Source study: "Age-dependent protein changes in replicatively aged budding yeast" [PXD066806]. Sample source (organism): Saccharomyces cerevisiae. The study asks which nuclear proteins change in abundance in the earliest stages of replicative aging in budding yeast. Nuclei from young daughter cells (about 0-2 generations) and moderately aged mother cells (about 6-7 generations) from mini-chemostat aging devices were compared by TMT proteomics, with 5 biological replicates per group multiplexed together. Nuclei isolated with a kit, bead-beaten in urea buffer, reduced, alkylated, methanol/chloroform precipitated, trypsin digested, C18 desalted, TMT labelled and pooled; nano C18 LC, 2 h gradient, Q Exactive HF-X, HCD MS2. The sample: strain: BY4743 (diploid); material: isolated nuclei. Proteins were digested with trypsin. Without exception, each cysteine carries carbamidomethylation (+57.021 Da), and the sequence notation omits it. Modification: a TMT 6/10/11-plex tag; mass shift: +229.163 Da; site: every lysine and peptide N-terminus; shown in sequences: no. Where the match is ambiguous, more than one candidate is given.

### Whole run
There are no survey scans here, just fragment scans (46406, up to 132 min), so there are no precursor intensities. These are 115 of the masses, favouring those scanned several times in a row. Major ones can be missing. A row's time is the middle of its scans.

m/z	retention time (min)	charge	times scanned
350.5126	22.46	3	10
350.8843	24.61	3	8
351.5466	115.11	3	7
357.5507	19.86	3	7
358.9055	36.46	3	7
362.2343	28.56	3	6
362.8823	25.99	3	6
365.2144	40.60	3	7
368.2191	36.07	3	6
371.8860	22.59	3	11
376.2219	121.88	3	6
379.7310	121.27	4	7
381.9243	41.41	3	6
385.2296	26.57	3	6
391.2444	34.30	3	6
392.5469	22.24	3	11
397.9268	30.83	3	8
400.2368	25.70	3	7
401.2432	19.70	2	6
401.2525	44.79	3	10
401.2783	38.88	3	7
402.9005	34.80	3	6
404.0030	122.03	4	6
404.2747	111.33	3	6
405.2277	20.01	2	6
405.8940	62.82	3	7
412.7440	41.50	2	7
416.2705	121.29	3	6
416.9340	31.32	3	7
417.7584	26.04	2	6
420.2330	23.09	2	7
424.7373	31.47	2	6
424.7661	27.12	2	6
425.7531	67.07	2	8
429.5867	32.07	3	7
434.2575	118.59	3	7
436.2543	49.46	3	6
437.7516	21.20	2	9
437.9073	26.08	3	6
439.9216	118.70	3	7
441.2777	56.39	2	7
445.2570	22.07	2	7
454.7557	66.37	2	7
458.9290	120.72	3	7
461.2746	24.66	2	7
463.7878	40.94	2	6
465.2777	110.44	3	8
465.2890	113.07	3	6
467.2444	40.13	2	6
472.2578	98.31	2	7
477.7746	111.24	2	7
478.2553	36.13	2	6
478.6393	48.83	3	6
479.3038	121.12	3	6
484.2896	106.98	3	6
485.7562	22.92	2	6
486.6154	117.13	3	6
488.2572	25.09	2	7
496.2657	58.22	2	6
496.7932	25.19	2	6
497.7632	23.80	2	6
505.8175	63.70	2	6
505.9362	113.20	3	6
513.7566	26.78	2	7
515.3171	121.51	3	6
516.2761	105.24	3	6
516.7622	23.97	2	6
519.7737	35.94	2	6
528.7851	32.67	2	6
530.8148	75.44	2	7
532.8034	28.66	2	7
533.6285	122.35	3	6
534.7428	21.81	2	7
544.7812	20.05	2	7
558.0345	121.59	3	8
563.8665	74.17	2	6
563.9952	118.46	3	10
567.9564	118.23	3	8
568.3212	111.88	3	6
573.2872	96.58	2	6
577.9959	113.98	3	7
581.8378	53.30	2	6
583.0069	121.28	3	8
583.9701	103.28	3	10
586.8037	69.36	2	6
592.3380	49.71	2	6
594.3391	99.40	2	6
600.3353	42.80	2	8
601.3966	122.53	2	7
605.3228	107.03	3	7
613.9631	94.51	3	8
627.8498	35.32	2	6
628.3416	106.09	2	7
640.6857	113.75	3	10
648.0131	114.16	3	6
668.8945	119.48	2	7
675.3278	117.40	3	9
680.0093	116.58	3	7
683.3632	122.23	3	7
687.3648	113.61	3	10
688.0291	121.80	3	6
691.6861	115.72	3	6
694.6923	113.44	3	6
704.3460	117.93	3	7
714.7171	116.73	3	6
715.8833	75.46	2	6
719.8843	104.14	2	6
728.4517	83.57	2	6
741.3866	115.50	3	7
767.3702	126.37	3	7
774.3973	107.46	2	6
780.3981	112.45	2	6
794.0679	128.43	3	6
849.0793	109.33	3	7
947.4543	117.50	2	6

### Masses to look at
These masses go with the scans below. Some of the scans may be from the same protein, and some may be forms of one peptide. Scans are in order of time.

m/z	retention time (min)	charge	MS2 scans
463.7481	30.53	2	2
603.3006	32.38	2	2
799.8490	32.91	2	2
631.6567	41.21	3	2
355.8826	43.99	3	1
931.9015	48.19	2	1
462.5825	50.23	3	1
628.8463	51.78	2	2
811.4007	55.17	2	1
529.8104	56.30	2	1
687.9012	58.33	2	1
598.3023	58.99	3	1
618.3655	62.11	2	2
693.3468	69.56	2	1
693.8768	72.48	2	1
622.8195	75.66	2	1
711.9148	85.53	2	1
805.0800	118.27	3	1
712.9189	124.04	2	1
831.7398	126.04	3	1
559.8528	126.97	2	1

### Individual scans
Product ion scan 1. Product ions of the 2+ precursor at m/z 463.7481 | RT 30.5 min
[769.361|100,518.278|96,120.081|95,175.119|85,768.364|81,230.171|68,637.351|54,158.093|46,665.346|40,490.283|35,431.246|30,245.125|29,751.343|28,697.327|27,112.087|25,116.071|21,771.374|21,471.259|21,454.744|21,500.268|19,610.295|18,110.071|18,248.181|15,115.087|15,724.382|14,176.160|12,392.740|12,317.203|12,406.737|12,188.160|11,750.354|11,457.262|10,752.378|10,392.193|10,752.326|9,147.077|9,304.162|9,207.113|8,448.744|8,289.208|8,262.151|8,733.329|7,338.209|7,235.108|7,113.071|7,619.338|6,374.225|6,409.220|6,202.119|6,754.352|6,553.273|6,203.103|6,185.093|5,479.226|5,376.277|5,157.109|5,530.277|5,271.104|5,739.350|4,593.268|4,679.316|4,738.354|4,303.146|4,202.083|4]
Interpreted peaks:
175.119 y1 +R
262.151 y2 +S
409.220 y3 +F
553.273 y5 +GS
610.295 y6 +G
317.203 b1 +S
374.225 b2 +G
431.246 b3 +G
518.278 b4 +S
665.346 b5 +F
752.378 b6 +S
157.109 y1-H2O
158.093 y1-NH3
245.125 y2-NH3
392.193 y3-NH3
479.226 y4-NH3
593.268 y6-NH3
500.268 b4-H2O
289.208 a1
490.283 a4
637.351 a5
724.382 a6
454.744 parent-H2O++
202.083 internal GGS
207.113 internal SF-CO
235.108 internal SF
112.087 imm. R-NH3
120.081 imm. F
230.171 tag ion
Proposed sequence: SGGSFSR - confident, 98%
Source protein: Keratin, type I cytoskeletal 10 (KRT10, P13645, Homo sapiens) (or a close relative), a common contaminant

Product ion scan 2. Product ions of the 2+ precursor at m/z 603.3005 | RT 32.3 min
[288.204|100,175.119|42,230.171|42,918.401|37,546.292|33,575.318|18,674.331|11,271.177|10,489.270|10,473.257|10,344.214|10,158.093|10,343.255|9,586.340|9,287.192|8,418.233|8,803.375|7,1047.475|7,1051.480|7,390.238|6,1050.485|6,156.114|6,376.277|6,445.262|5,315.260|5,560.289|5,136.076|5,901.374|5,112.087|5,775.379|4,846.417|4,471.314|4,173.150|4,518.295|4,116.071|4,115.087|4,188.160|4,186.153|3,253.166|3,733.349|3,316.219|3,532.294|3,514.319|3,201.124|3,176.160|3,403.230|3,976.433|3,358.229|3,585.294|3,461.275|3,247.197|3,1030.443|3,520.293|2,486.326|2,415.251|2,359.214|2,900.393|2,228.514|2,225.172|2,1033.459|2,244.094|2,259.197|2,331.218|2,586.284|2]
Interpreted peaks:
175.119 y1 +R
288.204 y2 +I
403.230 y3 +D
733.349 y6 +SNE
344.214 b1 +N
473.257 b2 +E
560.289 b3 +S
674.331 b4 +N
803.375 b5 +E
918.401 b6 +D
158.093 y1-NH3
271.177 y2-NH3
900.393 b6-H2O
901.374 b6-NH3
316.219 a1
445.262 a2
532.294 a3
775.379 a5
244.094 internal NE
112.087 imm. R-NH3
230.171 tag ion
Proposed sequence: NESNEDIR - confident, 99%
Source protein: ADP-ribosylation factor guanine nucleotide-exchange factor SEC7 (SEC7, P11075)

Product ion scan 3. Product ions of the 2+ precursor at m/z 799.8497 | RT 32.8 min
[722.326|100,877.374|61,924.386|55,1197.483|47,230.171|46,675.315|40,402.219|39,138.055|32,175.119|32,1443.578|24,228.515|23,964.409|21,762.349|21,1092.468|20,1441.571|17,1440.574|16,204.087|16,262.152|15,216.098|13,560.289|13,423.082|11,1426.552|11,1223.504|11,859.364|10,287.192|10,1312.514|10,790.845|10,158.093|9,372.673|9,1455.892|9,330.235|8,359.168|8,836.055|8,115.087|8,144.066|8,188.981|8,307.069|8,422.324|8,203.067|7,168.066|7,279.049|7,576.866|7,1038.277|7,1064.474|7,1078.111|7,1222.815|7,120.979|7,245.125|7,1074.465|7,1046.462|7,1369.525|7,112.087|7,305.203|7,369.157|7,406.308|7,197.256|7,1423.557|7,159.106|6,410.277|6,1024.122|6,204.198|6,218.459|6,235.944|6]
Interpreted peaks:
175.119 y1 +R
262.152 y2 +S
722.326 y6
924.386 y8 +SD
1197.483 y11 +GTD
1312.514 y12 +D
287.192 b1 +G
402.219 b2 +D
560.289 b4 +GT
675.315 b5 +D
762.349 b6 +S
877.374 b7 +D
964.409 b8 +S
1092.468 b9 +Q
1223.504 b10 +M
158.093 y1-NH3
245.125 y2-NH3
359.168 y3-NH3
859.364 b7-H2O
1074.465 b9-H2O
1064.474 a9
790.845 parent-H2O++
203.067 internal DS
216.098 internal SQ
112.087 imm. R-NH3
230.171 tag ion
Proposed sequence: GDGTDSDSQMNSR - confident, 99%
Source protein: Phosphatidylethanolamine N-methyltransferase (CHO2, P05374)

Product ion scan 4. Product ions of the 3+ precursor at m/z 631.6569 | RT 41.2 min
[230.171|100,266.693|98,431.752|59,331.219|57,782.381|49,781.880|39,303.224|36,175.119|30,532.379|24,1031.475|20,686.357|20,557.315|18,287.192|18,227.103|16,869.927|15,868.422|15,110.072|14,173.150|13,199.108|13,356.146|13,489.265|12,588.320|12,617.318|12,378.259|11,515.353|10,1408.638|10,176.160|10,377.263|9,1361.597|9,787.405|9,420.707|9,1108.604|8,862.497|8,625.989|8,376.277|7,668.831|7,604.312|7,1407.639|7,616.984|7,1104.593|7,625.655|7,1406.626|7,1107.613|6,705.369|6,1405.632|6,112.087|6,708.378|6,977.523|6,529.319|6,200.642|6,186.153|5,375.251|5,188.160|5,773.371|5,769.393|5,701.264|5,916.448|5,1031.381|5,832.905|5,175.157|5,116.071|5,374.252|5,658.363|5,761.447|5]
Interpreted peaks:
175.119 y1 +R
532.379 y2 +K
266.693 y2++
761.447 y4 +ND
862.497 y5 +T
431.752 y5++
977.523 y6 +D
489.265 y6++
604.312 y8++ +TE
668.831 y9++ +E
781.880 y11++ +PE
331.219 b1 +T
557.315 b3 +PE
686.357 b4 +E
787.405 b5 +T
916.448 b6 +E
1031.475 b7 +D
1361.597 b10 +TND
515.353 y2-NH3
773.371 y11-NH3++
769.393 b5-H2O
303.224 a1
529.319 a3
658.363 a4
625.655 parent-H2O+++
625.989 parent-NH3+++
199.108 internal PE-CO
227.103 internal PE
356.146 internal PEE
701.264 internal PEETED
112.087 imm. R-NH3
230.171 tag ion
782.381 y11++ isotope
Proposed sequence: TPEETEDTNDKR - confident, 99%
Source protein: ADP-ribosylation factor guanine nucleotide-exchange factor SEC7 (SEC7, P11075)

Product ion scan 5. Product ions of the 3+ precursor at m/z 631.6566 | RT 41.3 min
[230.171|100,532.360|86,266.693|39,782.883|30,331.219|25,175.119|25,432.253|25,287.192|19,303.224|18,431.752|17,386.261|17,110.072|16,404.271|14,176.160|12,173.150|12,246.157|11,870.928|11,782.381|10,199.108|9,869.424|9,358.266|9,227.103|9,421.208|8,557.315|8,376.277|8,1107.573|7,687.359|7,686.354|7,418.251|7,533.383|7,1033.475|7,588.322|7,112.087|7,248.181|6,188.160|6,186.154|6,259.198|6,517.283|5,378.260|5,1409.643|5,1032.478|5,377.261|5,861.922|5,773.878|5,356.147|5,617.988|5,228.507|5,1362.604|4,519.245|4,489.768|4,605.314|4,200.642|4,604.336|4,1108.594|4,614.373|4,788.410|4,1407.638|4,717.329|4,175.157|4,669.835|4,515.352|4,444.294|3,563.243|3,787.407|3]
Same precursor as scan 4 and at about the same time. Shared peaks include that scan's b1, b3, b4, b5, y1, y2++ and y5++.
Interpreted peaks:
175.119 y1 +R
266.693 y2++ +K
431.752 y5++ +TND
331.219 b1 +T
557.315 b3 +PE
686.354 b4 +E
787.407 b5 +T
515.352 y2-NH3
303.224 a1
112.087 imm. R-NH3
230.171 tag ion
Proposed sequence: TPEETEDTNDKR - confident, 99%
Source protein: ADP-ribosylation factor guanine nucleotide-exchange factor SEC7 (SEC7, P11075)

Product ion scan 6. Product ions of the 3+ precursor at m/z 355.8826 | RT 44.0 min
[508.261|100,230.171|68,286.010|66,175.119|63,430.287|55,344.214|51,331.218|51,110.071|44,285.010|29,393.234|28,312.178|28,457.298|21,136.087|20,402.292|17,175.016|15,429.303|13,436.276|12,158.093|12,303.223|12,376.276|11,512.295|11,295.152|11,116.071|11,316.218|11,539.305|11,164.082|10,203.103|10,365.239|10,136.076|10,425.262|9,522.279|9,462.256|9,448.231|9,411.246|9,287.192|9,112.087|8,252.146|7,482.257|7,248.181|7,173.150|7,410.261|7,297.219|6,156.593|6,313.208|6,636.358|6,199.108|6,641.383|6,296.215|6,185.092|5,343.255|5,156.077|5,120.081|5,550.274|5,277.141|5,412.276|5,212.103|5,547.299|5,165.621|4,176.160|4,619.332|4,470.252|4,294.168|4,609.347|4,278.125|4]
Interpreted peaks:
175.119 y1 +R
312.178 y2 +H
156.593 y2++
425.262 y3 +L
539.305 y4 +N
636.358 y5 +P
331.218 b1 +T
430.287 b2 +V
641.383 b4 +PN
158.093 y1-NH3
294.168 y2-H2O
295.152 y2-NH3
522.279 y4-NH3
619.332 y5-NH3
412.276 b2-H2O
303.223 a1
402.292 a2
110.071 imm. H
112.087 imm. R-NH3
230.171 tag ion
Proposed sequence: TVPNLHR - fairly confident, 95%
Source protein: Ribosome biogenesis protein SSF1 (SSF1, P38789) (or a close relative)

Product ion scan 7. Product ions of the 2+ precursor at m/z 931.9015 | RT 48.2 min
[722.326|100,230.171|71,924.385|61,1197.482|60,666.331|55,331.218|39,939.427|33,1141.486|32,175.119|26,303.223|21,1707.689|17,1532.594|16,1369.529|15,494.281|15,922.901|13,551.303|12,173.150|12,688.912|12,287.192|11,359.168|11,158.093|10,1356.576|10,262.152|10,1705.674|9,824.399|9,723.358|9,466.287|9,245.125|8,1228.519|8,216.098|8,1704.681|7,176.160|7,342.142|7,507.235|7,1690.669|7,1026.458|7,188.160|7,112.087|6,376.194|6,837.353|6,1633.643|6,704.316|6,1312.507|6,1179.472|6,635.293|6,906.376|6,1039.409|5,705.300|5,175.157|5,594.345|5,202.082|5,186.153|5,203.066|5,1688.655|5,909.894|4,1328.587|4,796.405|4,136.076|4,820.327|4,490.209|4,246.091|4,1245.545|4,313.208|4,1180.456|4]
Relative to scan 3, this peptide measures about 264.10 Da heavier. Shared peaks include that scan's y1, y2, y6, y8, y11 and y12. Moved by the same mass: that scan's b1 to 551.303 (b3 here), b2 to 666.331 (b4 here), b4 to 824.399 (b6 here), b5 to 939.427 (b7 here), b6 to 1026.458 (b8 here).
Interpreted peaks:
175.119 y1 +R
262.152 y2 +S
376.194 y3 +N
507.235 y4 +M
635.293 y5 +Q
722.326 y6 +S
837.353 y7 +D
924.385 y8 +S
1039.409 y9 +D
1197.482 y11 +GT
1312.507 y12 +D
1369.529 y13 +G
1532.594 y14 +Y
331.218 b1 +T
494.281 b2 +Y
551.303 b3 +G
666.331 b4 +D
723.358 b5 +G
824.399 b6 +T
939.427 b7 +D
1026.458 b8 +S
1141.486 b9 +D
1228.519 b10 +S
1356.576 b11 +Q
158.093 y1-NH3
245.125 y2-NH3
359.168 y3-NH3
490.209 y4-NH3
704.316 y6-H2O
705.300 y6-NH3
820.327 y7-NH3
906.376 y8-H2O
1179.472 y11-H2O
1180.456 y11-NH3
303.223 a1
466.287 a2
796.405 a6
1328.587 a11
922.901 parent-H2O++
202.082 internal NS
203.066 internal DS
216.098 internal SQ
246.091 internal MN
112.087 imm. R-NH3
136.076 imm. Y
230.171 tag ion
Proposed sequence: TYGDGTDSDSQMNSR - confident, 99%
Source protein: Phosphatidylethanolamine N-methyltransferase (CHO2, P05374)

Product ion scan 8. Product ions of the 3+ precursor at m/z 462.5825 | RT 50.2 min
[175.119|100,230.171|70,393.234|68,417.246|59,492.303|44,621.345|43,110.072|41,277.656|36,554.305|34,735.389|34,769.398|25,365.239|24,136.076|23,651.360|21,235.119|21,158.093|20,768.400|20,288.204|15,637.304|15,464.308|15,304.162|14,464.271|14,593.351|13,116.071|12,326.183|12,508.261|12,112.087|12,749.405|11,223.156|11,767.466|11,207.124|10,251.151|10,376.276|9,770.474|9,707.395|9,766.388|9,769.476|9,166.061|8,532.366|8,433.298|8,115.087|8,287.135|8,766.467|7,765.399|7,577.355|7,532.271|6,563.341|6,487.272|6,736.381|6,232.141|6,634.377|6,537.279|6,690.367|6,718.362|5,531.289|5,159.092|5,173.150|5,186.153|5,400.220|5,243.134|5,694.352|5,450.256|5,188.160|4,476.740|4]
Interpreted peaks:
175.119 y1 +R
304.162 y2 +E
417.246 y3 +I
554.305 y4 +H
277.656 y4++
651.360 y5 +P
326.183 y5++
765.399 y6 +N
393.234 b1 +Y
492.303 b2 +V
621.345 b3 +E
735.389 b4 +N
158.093 y1-NH3
287.135 y2-NH3
400.220 y3-NH3
537.279 y4-NH3
718.362 b4-NH3
476.740 b6-NH3++
365.239 a1
464.308 a2
593.351 a3
707.395 a4
207.124 internal PH-CO
223.156 internal HI-CO
235.119 internal PH
243.134 internal IE
251.151 internal HI
110.072 imm. H
112.087 imm. R-NH3
136.076 imm. Y
230.171 tag ion
Proposed sequence: YVENPHIER - confident, 99%
Source protein: Phosphatidylethanolamine N-methyltransferase (CHO2, P05374)

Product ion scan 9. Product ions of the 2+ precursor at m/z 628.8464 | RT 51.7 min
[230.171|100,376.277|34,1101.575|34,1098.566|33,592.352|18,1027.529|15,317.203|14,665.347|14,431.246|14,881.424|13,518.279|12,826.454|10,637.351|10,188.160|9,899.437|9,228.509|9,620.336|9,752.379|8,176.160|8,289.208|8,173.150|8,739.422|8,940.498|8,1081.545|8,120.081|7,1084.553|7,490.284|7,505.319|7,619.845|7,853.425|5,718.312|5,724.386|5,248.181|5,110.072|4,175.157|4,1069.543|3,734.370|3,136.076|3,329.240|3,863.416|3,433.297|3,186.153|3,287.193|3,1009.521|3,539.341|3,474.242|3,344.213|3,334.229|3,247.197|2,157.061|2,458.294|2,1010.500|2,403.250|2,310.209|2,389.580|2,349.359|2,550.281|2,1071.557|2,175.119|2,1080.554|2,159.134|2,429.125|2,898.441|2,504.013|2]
Interpreted peaks:
376.277 y1 +K
505.319 y2 +E
592.352 y3 +S
739.422 y4 +F
826.454 y5 +S
940.498 y6 +N
317.203 b1 +S
431.246 b2 +N
518.279 b3 +S
665.347 b4 +F
752.379 b5 +S
881.424 b6 +E
734.370 b5-H2O
863.416 b6-H2O
289.208 a1
403.250 a2
490.284 a3
637.351 a4
724.386 a5
853.425 a6
619.845 parent-H2O++
620.336 parent-NH3++
120.081 imm. F
230.171 tag ion
Proposed sequence: SNSFSEK - confident, 99%
Source protein: Phosphatidylethanolamine N-methyltransferase (CHO2, P05374)

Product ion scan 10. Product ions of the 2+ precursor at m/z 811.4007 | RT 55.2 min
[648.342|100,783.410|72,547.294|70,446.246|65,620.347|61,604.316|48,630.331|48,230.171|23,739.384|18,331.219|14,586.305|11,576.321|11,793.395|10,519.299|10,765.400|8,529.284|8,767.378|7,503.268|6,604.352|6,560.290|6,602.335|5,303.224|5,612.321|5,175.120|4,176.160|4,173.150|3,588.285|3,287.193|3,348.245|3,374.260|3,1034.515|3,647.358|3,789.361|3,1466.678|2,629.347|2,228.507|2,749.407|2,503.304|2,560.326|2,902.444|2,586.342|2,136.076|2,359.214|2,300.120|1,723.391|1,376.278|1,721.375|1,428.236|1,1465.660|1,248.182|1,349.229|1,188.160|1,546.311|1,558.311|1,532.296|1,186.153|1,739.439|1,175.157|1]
Interpreted peaks:
175.120 y1 +R
1034.515 y9
359.214 b1 +E
588.285 b3 +ND
789.361 b5 +SN
902.444 b6 +I
331.219 a1
560.290 a3
230.171 tag ion
Proposed sequence: ENDSNISETVER - fairly confident, 90%
Source protein: ADP-ribosylation factor guanine nucleotide-exchange factor SEC7 (SEC7, P11075)

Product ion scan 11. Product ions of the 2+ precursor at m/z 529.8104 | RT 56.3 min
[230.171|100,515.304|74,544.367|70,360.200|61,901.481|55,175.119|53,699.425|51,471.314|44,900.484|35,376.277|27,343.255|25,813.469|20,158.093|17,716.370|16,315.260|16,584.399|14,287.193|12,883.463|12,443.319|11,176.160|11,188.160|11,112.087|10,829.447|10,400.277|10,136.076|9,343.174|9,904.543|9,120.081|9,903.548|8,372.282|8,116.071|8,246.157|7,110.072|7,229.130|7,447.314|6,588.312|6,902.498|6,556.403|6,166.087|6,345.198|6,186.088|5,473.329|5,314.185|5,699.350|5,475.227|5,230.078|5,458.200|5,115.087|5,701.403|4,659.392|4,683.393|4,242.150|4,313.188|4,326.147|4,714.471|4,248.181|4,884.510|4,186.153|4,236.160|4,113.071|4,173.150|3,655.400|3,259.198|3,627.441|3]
Interpreted peaks:
175.119 y1 +R
246.157 y2 +A
360.200 y3 +N
475.227 y4 +D
588.312 y5 +I
716.370 y6 +Q
343.255 b1 +L
471.314 b2 +Q
584.399 b3 +I
699.425 b4 +D
813.469 b5 +N
884.510 b6 +A
158.093 y1-NH3
229.130 y2-NH3
343.174 y3-NH3
458.200 y4-NH3
699.350 y6-NH3
315.260 a1
443.319 a2
556.403 a3
112.087 imm. R-NH3
230.171 tag ion
Proposed sequence: LQIDNAR - confident, 99%
Source protein: Keratin, type I cytoskeletal 10 (KRT10, P13645, Homo sapiens) (or a close relative), a common contaminant

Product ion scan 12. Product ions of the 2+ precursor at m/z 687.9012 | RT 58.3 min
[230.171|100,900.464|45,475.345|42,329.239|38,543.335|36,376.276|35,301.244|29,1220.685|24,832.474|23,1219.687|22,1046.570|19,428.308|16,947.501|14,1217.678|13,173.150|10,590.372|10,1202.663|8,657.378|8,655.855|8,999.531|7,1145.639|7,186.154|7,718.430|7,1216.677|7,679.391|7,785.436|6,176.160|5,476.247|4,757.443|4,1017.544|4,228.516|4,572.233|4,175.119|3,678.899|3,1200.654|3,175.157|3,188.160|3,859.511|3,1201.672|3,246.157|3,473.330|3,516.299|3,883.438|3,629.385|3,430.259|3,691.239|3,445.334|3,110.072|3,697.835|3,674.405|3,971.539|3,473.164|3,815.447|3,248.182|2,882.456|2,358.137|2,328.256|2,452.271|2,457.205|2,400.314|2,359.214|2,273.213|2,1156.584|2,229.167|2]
Interpreted peaks:
376.276 y1 +K
475.345 y2 +V
590.372 y3 +D
718.430 y4 +Q
832.474 y5 +N
947.501 y6 +D
1046.570 y7 +V
329.239 b1 +V
428.308 b2 +V
543.335 b3 +D
657.378 b4 +N
785.436 b5 +Q
900.464 b6 +D
999.531 b7 +V
815.447 y5-NH3
882.456 b6-H2O
883.438 b6-NH3
301.244 a1
400.314 a2
629.385 a4
757.443 a5
971.539 a7
678.899 parent-H2O++
679.391 parent-NH3++
358.137 internal DNQ
457.205 internal VDNQ
473.164 internal DNQD
230.171 tag ion
Proposed sequence: VVDNQDVK - confident, 99%
Source protein: Ribosome biogenesis protein SSF1 (SSF1, P38789) (or a close relative)

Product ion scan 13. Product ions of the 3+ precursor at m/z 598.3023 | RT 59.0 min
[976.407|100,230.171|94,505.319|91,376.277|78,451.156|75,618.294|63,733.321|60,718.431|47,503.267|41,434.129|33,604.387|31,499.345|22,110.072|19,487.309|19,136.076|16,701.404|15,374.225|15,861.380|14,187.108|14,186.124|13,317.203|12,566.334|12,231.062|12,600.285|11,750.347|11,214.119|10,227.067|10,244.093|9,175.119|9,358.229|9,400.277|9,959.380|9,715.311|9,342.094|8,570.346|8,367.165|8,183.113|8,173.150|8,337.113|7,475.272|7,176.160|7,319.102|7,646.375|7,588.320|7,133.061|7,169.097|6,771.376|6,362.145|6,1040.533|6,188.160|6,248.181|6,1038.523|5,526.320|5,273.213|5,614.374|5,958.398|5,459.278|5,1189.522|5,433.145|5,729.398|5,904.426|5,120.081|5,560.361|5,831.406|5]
Interpreted peaks:
376.277 y1 +K
505.319 y2 +E
604.387 y3 +V
718.431 y4 +N
317.203 b1 +S
374.225 b2 +G
503.267 b3 +E
618.294 b4 +D
733.321 b5 +D
861.380 b6 +Q
976.407 b7 +D
1189.522 b9 +VN
487.309 y2-H2O
701.404 y4-NH3
600.285 b4-H2O
715.311 b5-H2O
958.398 b7-H2O
959.380 b7-NH3
475.272 a3
186.124 internal VN-CO
214.119 internal VN
231.062 internal DD
244.093 internal DQ
230.171 tag ion
Proposed sequence: SGEDDQDVNVEK - confident, 99%
Source protein: Ribosome biogenesis protein SSF1 (SSF1, P38789)

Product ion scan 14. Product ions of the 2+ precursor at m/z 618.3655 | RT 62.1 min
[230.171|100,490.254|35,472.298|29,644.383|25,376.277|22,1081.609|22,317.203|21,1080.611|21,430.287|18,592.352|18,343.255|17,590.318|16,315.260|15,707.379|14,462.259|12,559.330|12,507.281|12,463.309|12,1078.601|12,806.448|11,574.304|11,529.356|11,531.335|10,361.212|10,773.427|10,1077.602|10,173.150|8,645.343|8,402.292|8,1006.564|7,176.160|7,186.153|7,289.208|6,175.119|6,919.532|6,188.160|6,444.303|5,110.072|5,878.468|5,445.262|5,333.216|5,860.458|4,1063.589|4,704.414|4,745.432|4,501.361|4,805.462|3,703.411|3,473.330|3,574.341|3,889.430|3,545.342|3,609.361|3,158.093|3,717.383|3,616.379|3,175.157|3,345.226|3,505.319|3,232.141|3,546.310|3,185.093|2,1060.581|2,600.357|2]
Interpreted peaks:
376.277 y1 +K
463.309 y2 +S
592.352 y3 +E
707.379 y4 +D
806.448 y5 +V
919.532 y6 +L
317.203 b1 +S
430.287 b2 +L
529.356 b3 +V
644.383 b4 +D
773.427 b5 +E
860.458 b6 +S
574.341 y3-H2O
289.208 a1
402.292 a2
501.361 a3
745.432 a5
609.361 parent-H2O++
230.171 tag ion
Proposed sequence: SLVDESK - confident, 99%
Source protein: Phosphatidylethanolamine N-methyltransferase (CHO2, P05374)

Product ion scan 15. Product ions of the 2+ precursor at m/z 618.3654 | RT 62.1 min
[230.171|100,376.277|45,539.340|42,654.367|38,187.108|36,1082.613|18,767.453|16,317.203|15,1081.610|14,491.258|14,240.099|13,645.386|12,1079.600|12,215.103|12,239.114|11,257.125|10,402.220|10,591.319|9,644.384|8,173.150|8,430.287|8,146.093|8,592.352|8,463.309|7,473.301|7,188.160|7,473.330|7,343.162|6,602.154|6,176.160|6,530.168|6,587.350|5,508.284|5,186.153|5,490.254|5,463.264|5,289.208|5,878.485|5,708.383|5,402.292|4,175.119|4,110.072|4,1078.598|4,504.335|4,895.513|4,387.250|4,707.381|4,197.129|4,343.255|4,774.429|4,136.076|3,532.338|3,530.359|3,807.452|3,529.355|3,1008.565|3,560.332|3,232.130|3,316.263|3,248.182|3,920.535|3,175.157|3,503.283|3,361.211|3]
The same precursor as scan 14 and at about the same time. Shared peaks include scan 14's b1, b2, b3, b4, y1, y2, y3 and y4.
Interpreted peaks:
376.277 y1 +K
463.309 y2 +S
592.352 y3 +E
707.381 y4 +D
317.203 b1 +S
430.287 b2 +L
529.355 b3 +V
644.384 b4 +D
289.208 a1
402.292 a2
230.171 tag ion
Proposed sequence: SLVDESK - fairly confident, 95%
Source protein: Phosphatidylethanolamine N-methyltransferase (CHO2, P05374)

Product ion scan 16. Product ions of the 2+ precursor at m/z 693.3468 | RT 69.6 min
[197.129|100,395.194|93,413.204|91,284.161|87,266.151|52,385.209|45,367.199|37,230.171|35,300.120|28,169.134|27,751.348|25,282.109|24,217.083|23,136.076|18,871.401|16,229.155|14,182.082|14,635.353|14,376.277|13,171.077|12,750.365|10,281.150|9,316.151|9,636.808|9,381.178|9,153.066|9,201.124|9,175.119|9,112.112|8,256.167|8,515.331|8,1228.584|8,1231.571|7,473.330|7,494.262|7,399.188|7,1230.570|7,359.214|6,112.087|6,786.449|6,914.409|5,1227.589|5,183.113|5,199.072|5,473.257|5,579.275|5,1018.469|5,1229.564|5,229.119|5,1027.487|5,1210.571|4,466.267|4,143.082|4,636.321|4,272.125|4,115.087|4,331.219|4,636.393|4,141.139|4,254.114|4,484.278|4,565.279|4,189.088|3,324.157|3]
Interpreted peaks:
229.155 y2 +PL
635.353 y5 +YSR
1027.487 y8 +NYD
359.214 b1 +E
473.257 b2 +N
636.321 b3 +Y
751.348 b4 +D
914.409 b5 +Y
579.275 b7++ +SR
331.219 a1
112.087 imm. R-NH3
136.076 imm. Y
230.171 tag ion
Proposed sequence: ENYDYSRPL - leaning, 65%; else something else - doubtful, 35%
Source protein: Phosphatidylethanolamine N-methyltransferase (CHO2, P05374), if the peptide is right

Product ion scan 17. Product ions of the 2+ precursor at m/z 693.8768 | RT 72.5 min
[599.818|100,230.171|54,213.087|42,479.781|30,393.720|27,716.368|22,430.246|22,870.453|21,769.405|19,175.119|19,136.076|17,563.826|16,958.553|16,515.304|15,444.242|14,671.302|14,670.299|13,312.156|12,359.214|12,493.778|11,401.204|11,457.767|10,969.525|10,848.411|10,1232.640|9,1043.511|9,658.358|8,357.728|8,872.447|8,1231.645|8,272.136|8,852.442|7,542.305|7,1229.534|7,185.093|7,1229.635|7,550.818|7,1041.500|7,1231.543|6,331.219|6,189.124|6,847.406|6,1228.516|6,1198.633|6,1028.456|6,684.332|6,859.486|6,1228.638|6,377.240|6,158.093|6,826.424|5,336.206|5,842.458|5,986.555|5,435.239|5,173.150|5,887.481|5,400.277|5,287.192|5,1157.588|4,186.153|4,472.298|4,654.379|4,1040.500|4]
Interpreted peaks:
189.124 y2 +VA
401.204 y4 +PD
872.447 y8
287.192 b1 +G
400.277 b2 +I
515.304 b3 +D
393.720 b5++ +RD
887.481 b6 +T
444.242 b6++
986.555 b7 +V
493.778 b7++
542.305 b8++ +P
1198.633 b9 +D
599.818 b9++
654.379 b4-NH3
769.405 b5-NH3
870.453 b6-NH3
435.239 b6-H2O++
969.525 b7-NH3
859.486 a6
958.553 a7
312.156 internal VPD
230.171 tag ion
Proposed sequence: GIDRDTVPDVA - confident, 99%
Source protein: ADP-ribosylation factor guanine nucleotide-exchange factor SEC7 (SEC7, P11075)

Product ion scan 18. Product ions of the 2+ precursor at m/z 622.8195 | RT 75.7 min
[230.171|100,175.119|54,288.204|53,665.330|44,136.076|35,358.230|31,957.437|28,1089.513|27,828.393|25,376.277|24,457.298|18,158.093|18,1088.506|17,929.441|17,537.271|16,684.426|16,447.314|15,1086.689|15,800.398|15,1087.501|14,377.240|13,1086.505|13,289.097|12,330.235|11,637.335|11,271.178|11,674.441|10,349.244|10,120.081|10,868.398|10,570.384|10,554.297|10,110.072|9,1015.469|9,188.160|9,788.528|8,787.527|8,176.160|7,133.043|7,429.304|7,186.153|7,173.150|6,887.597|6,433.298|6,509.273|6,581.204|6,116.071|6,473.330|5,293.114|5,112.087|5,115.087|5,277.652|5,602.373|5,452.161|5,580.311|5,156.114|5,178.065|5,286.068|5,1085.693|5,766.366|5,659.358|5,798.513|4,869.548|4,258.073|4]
Interpreted peaks:
175.119 y1 +R
288.204 y2 +I
580.311 y4 +YE
868.398 y6 +CQ
377.240 b1 +F
537.271 b2 +C
665.330 b3 +Q
828.393 b4 +Y
957.437 b5 +E
158.093 y1-NH3
271.178 y2-NH3
349.244 a1
509.273 a2
637.335 a3
800.398 a4
929.441 a5
452.161 internal CQY
581.204 internal CQYE
112.087 imm. R-NH3
120.081 imm. F
133.043 imm. C(cam)
136.076 imm. Y
230.171 tag ion
Proposed sequence: FCQYEIR - confident, 99%
Source protein: Phosphatidylethanolamine N-methyltransferase (CHO2, P05374)

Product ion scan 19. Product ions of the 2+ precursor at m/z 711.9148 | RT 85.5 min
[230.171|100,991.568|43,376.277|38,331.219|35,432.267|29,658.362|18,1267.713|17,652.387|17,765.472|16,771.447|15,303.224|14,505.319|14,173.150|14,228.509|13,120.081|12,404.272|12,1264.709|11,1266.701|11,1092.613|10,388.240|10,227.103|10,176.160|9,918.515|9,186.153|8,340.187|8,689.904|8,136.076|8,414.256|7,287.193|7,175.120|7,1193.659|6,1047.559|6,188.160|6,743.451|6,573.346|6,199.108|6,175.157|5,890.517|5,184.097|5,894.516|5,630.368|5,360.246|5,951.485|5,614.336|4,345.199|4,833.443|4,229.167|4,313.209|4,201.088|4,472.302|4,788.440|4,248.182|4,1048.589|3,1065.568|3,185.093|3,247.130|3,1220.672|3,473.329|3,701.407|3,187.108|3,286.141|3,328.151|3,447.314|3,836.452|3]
Interpreted peaks:
376.277 y1 +K
505.319 y2 +E
652.387 y3 +F
765.472 y4 +L
894.516 y5 +E
991.568 y6 +P
1092.613 y7 +T
331.219 b1 +T
432.267 b2 +T
658.362 b4 +PE
771.447 b5 +L
918.515 b6 +F
1047.559 b7 +E
414.256 b2-H2O
303.224 a1
404.272 a2
630.368 a4
743.451 a5
890.517 a6
199.108 internal TP
227.103 internal PE
328.151 internal TPE
340.187 internal PEL
120.081 imm. F
230.171 tag ion
Proposed sequence: TTPELFEK - confident, 99%
Source protein: Phosphatidylethanolamine N-methyltransferase (CHO2, P05374)

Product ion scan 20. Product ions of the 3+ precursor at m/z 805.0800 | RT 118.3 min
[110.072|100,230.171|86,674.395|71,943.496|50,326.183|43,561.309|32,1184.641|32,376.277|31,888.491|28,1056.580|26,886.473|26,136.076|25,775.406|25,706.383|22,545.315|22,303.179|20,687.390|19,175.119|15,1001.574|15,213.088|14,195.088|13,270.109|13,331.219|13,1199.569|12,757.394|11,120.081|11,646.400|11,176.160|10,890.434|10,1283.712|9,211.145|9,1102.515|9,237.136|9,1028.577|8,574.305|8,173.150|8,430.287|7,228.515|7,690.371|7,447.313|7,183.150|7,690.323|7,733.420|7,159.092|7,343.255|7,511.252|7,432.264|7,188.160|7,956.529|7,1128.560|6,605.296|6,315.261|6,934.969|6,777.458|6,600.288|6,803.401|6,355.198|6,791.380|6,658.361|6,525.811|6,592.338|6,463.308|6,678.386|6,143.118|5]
Interpreted peaks:
175.119 y1 +R
303.179 y2 +Q
690.323 y6
803.401 y7 +L
890.434 y8 +S
1102.515 y10 +PD
1199.569 y11 +P
600.288 y11++
934.969 y17++
430.287 b2 +SL
545.315 b3 +D
775.406 b5 +ET
888.491 b6 +L
1001.574 b7 +L
757.394 b5-H2O
230.171 tag ion
Proposed sequence: SLDETLLVNPPDSLASNDQR - confident, 98%
Source protein: ADP-ribosylation factor guanine nucleotide-exchange factor SEC7 (SEC7, P11075)

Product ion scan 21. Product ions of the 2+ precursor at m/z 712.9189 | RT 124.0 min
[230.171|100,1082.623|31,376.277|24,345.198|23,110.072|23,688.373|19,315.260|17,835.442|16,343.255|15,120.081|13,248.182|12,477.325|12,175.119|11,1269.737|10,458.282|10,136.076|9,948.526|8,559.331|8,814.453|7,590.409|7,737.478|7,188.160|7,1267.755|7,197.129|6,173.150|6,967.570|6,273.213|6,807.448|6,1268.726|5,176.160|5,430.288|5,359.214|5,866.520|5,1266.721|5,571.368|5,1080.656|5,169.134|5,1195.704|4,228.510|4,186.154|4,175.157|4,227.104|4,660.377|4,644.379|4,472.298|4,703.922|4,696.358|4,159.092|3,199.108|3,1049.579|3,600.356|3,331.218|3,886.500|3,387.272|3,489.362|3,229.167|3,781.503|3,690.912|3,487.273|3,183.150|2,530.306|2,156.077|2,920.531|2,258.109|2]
Interpreted peaks:
376.277 y1 +K
477.325 y2 +T
590.409 y3 +L
737.478 y4 +F
866.520 y5 +E
967.570 y6 +T
1080.656 y7 +L
345.198 b1 +D
458.282 b2 +L
559.331 b3 +T
688.373 b4 +E
835.442 b5 +F
948.526 b6 +L
1049.579 b7 +T
430.288 a2
660.377 a4
807.448 a5
920.531 a6
703.922 parent-H2O++
120.081 imm. F
230.171 tag ion
Proposed sequence: DLTEFLTK - confident, 99%
Source protein: Phosphatidylethanolamine N-methyltransferase (CHO2, P05374)

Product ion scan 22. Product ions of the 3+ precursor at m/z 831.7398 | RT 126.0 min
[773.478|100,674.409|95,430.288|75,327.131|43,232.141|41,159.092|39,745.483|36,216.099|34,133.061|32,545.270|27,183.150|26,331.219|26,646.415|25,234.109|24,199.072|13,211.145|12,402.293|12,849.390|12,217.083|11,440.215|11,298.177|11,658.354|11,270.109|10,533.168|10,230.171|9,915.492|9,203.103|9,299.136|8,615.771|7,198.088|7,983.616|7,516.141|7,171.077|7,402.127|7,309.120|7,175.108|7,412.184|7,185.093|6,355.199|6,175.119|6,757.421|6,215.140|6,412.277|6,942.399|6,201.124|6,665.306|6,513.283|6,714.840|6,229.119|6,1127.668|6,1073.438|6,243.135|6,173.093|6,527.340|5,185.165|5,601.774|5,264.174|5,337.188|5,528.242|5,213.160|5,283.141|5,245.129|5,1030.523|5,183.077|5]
Interpreted peaks: no ion series assigned
Proposed sequence: unknown

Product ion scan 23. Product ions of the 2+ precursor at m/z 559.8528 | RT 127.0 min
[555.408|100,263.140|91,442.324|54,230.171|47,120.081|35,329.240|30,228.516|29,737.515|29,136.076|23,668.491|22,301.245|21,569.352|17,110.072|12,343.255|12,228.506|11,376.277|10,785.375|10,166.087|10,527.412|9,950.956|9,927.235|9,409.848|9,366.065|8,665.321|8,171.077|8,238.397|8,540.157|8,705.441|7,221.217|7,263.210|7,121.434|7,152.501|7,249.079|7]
Interpreted peaks:
166.087 y1 +F
263.140 y2 +P
329.240 b1 +V
442.324 b2 +L
555.408 b3 +L
668.491 b4 +I
737.515 b5-H2O
301.245 a1
527.412 a3
120.081 imm. F
230.171 tag ion
Proposed sequence: VLLISTPF - confident, 99%
Source protein: Phosphatidylethanolamine N-methyltransferase (CHO2, P05374)

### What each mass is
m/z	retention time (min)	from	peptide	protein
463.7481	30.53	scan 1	SGGSFSR	KRT10 of Homo sapiens (or a close relative), a contaminant
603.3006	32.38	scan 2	NESNEDIR	SEC7
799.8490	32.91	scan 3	GDGTDSDSQMNSR	CHO2
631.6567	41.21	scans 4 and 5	TPEETEDTNDKR	SEC7
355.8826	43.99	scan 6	TVPNLHR	SSF1 (or a close relative)
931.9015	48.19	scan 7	TYGDGTDSDSQMNSR	CHO2
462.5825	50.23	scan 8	YVENPHIER	CHO2
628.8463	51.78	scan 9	SNSFSEK	CHO2
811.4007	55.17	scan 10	ENDSNISETVER	SEC7
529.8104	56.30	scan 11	LQIDNAR	KRT10 of Homo sapiens (or a close relative), a contaminant
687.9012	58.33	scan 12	VVDNQDVK	SSF1 (or a close relative)
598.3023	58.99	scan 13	SGEDDQDVNVEK	SSF1
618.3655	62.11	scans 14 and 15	SLVDESK	CHO2
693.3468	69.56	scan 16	ENYDYSRPL (uncertain)	CHO2, if the peptide is right
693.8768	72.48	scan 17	GIDRDTVPDVA	SEC7
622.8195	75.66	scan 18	FCQYEIR	CHO2
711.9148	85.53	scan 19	TTPELFEK	CHO2
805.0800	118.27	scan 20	SLDETLLVNPPDSLASNDQR	SEC7
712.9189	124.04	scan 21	DLTEFLTK	CHO2
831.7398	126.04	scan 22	unassigned	-
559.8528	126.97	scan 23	VLLISTPF	CHO2

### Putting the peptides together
- Scans 1 and 11: 2 peptides of Keratin, type I cytoskeletal 10 (KRT10, P13645, Homo sapiens), a common contaminant. These scans cover residues 53-59 and 222-228 of its 584 residues.
- Scans 2, 4, 5, 10, 17 and 20: 5 peptides of ADP-ribosylation factor guanine nucleotide-exchange factor SEC7 (SEC7, P11075). These scans cover residues 76-87, 307-326, 1200-1210, 1735-1746 and 1802-1809 of its 2009 residues.
- Scans 3, 7, 8, 9, 14, 15, 18, 19, 21 and 23: 9 peptides of Phosphatidylethanolamine N-methyltransferase (CHO2, P05374). These scans cover residues 143-149, 157-163, 309-332, 611-617, 773-780 and 790-805 of its 869 residues. Scan 16 may belong here too.
- Scans 6, 12 and 13: 3 peptides of Ribosome biogenesis protein SSF1 (SSF1, P38789). These scans cover residues 152-163, 232-238 and 268-275 of its 453 residues. 2 of the peptides could also come from a close relative.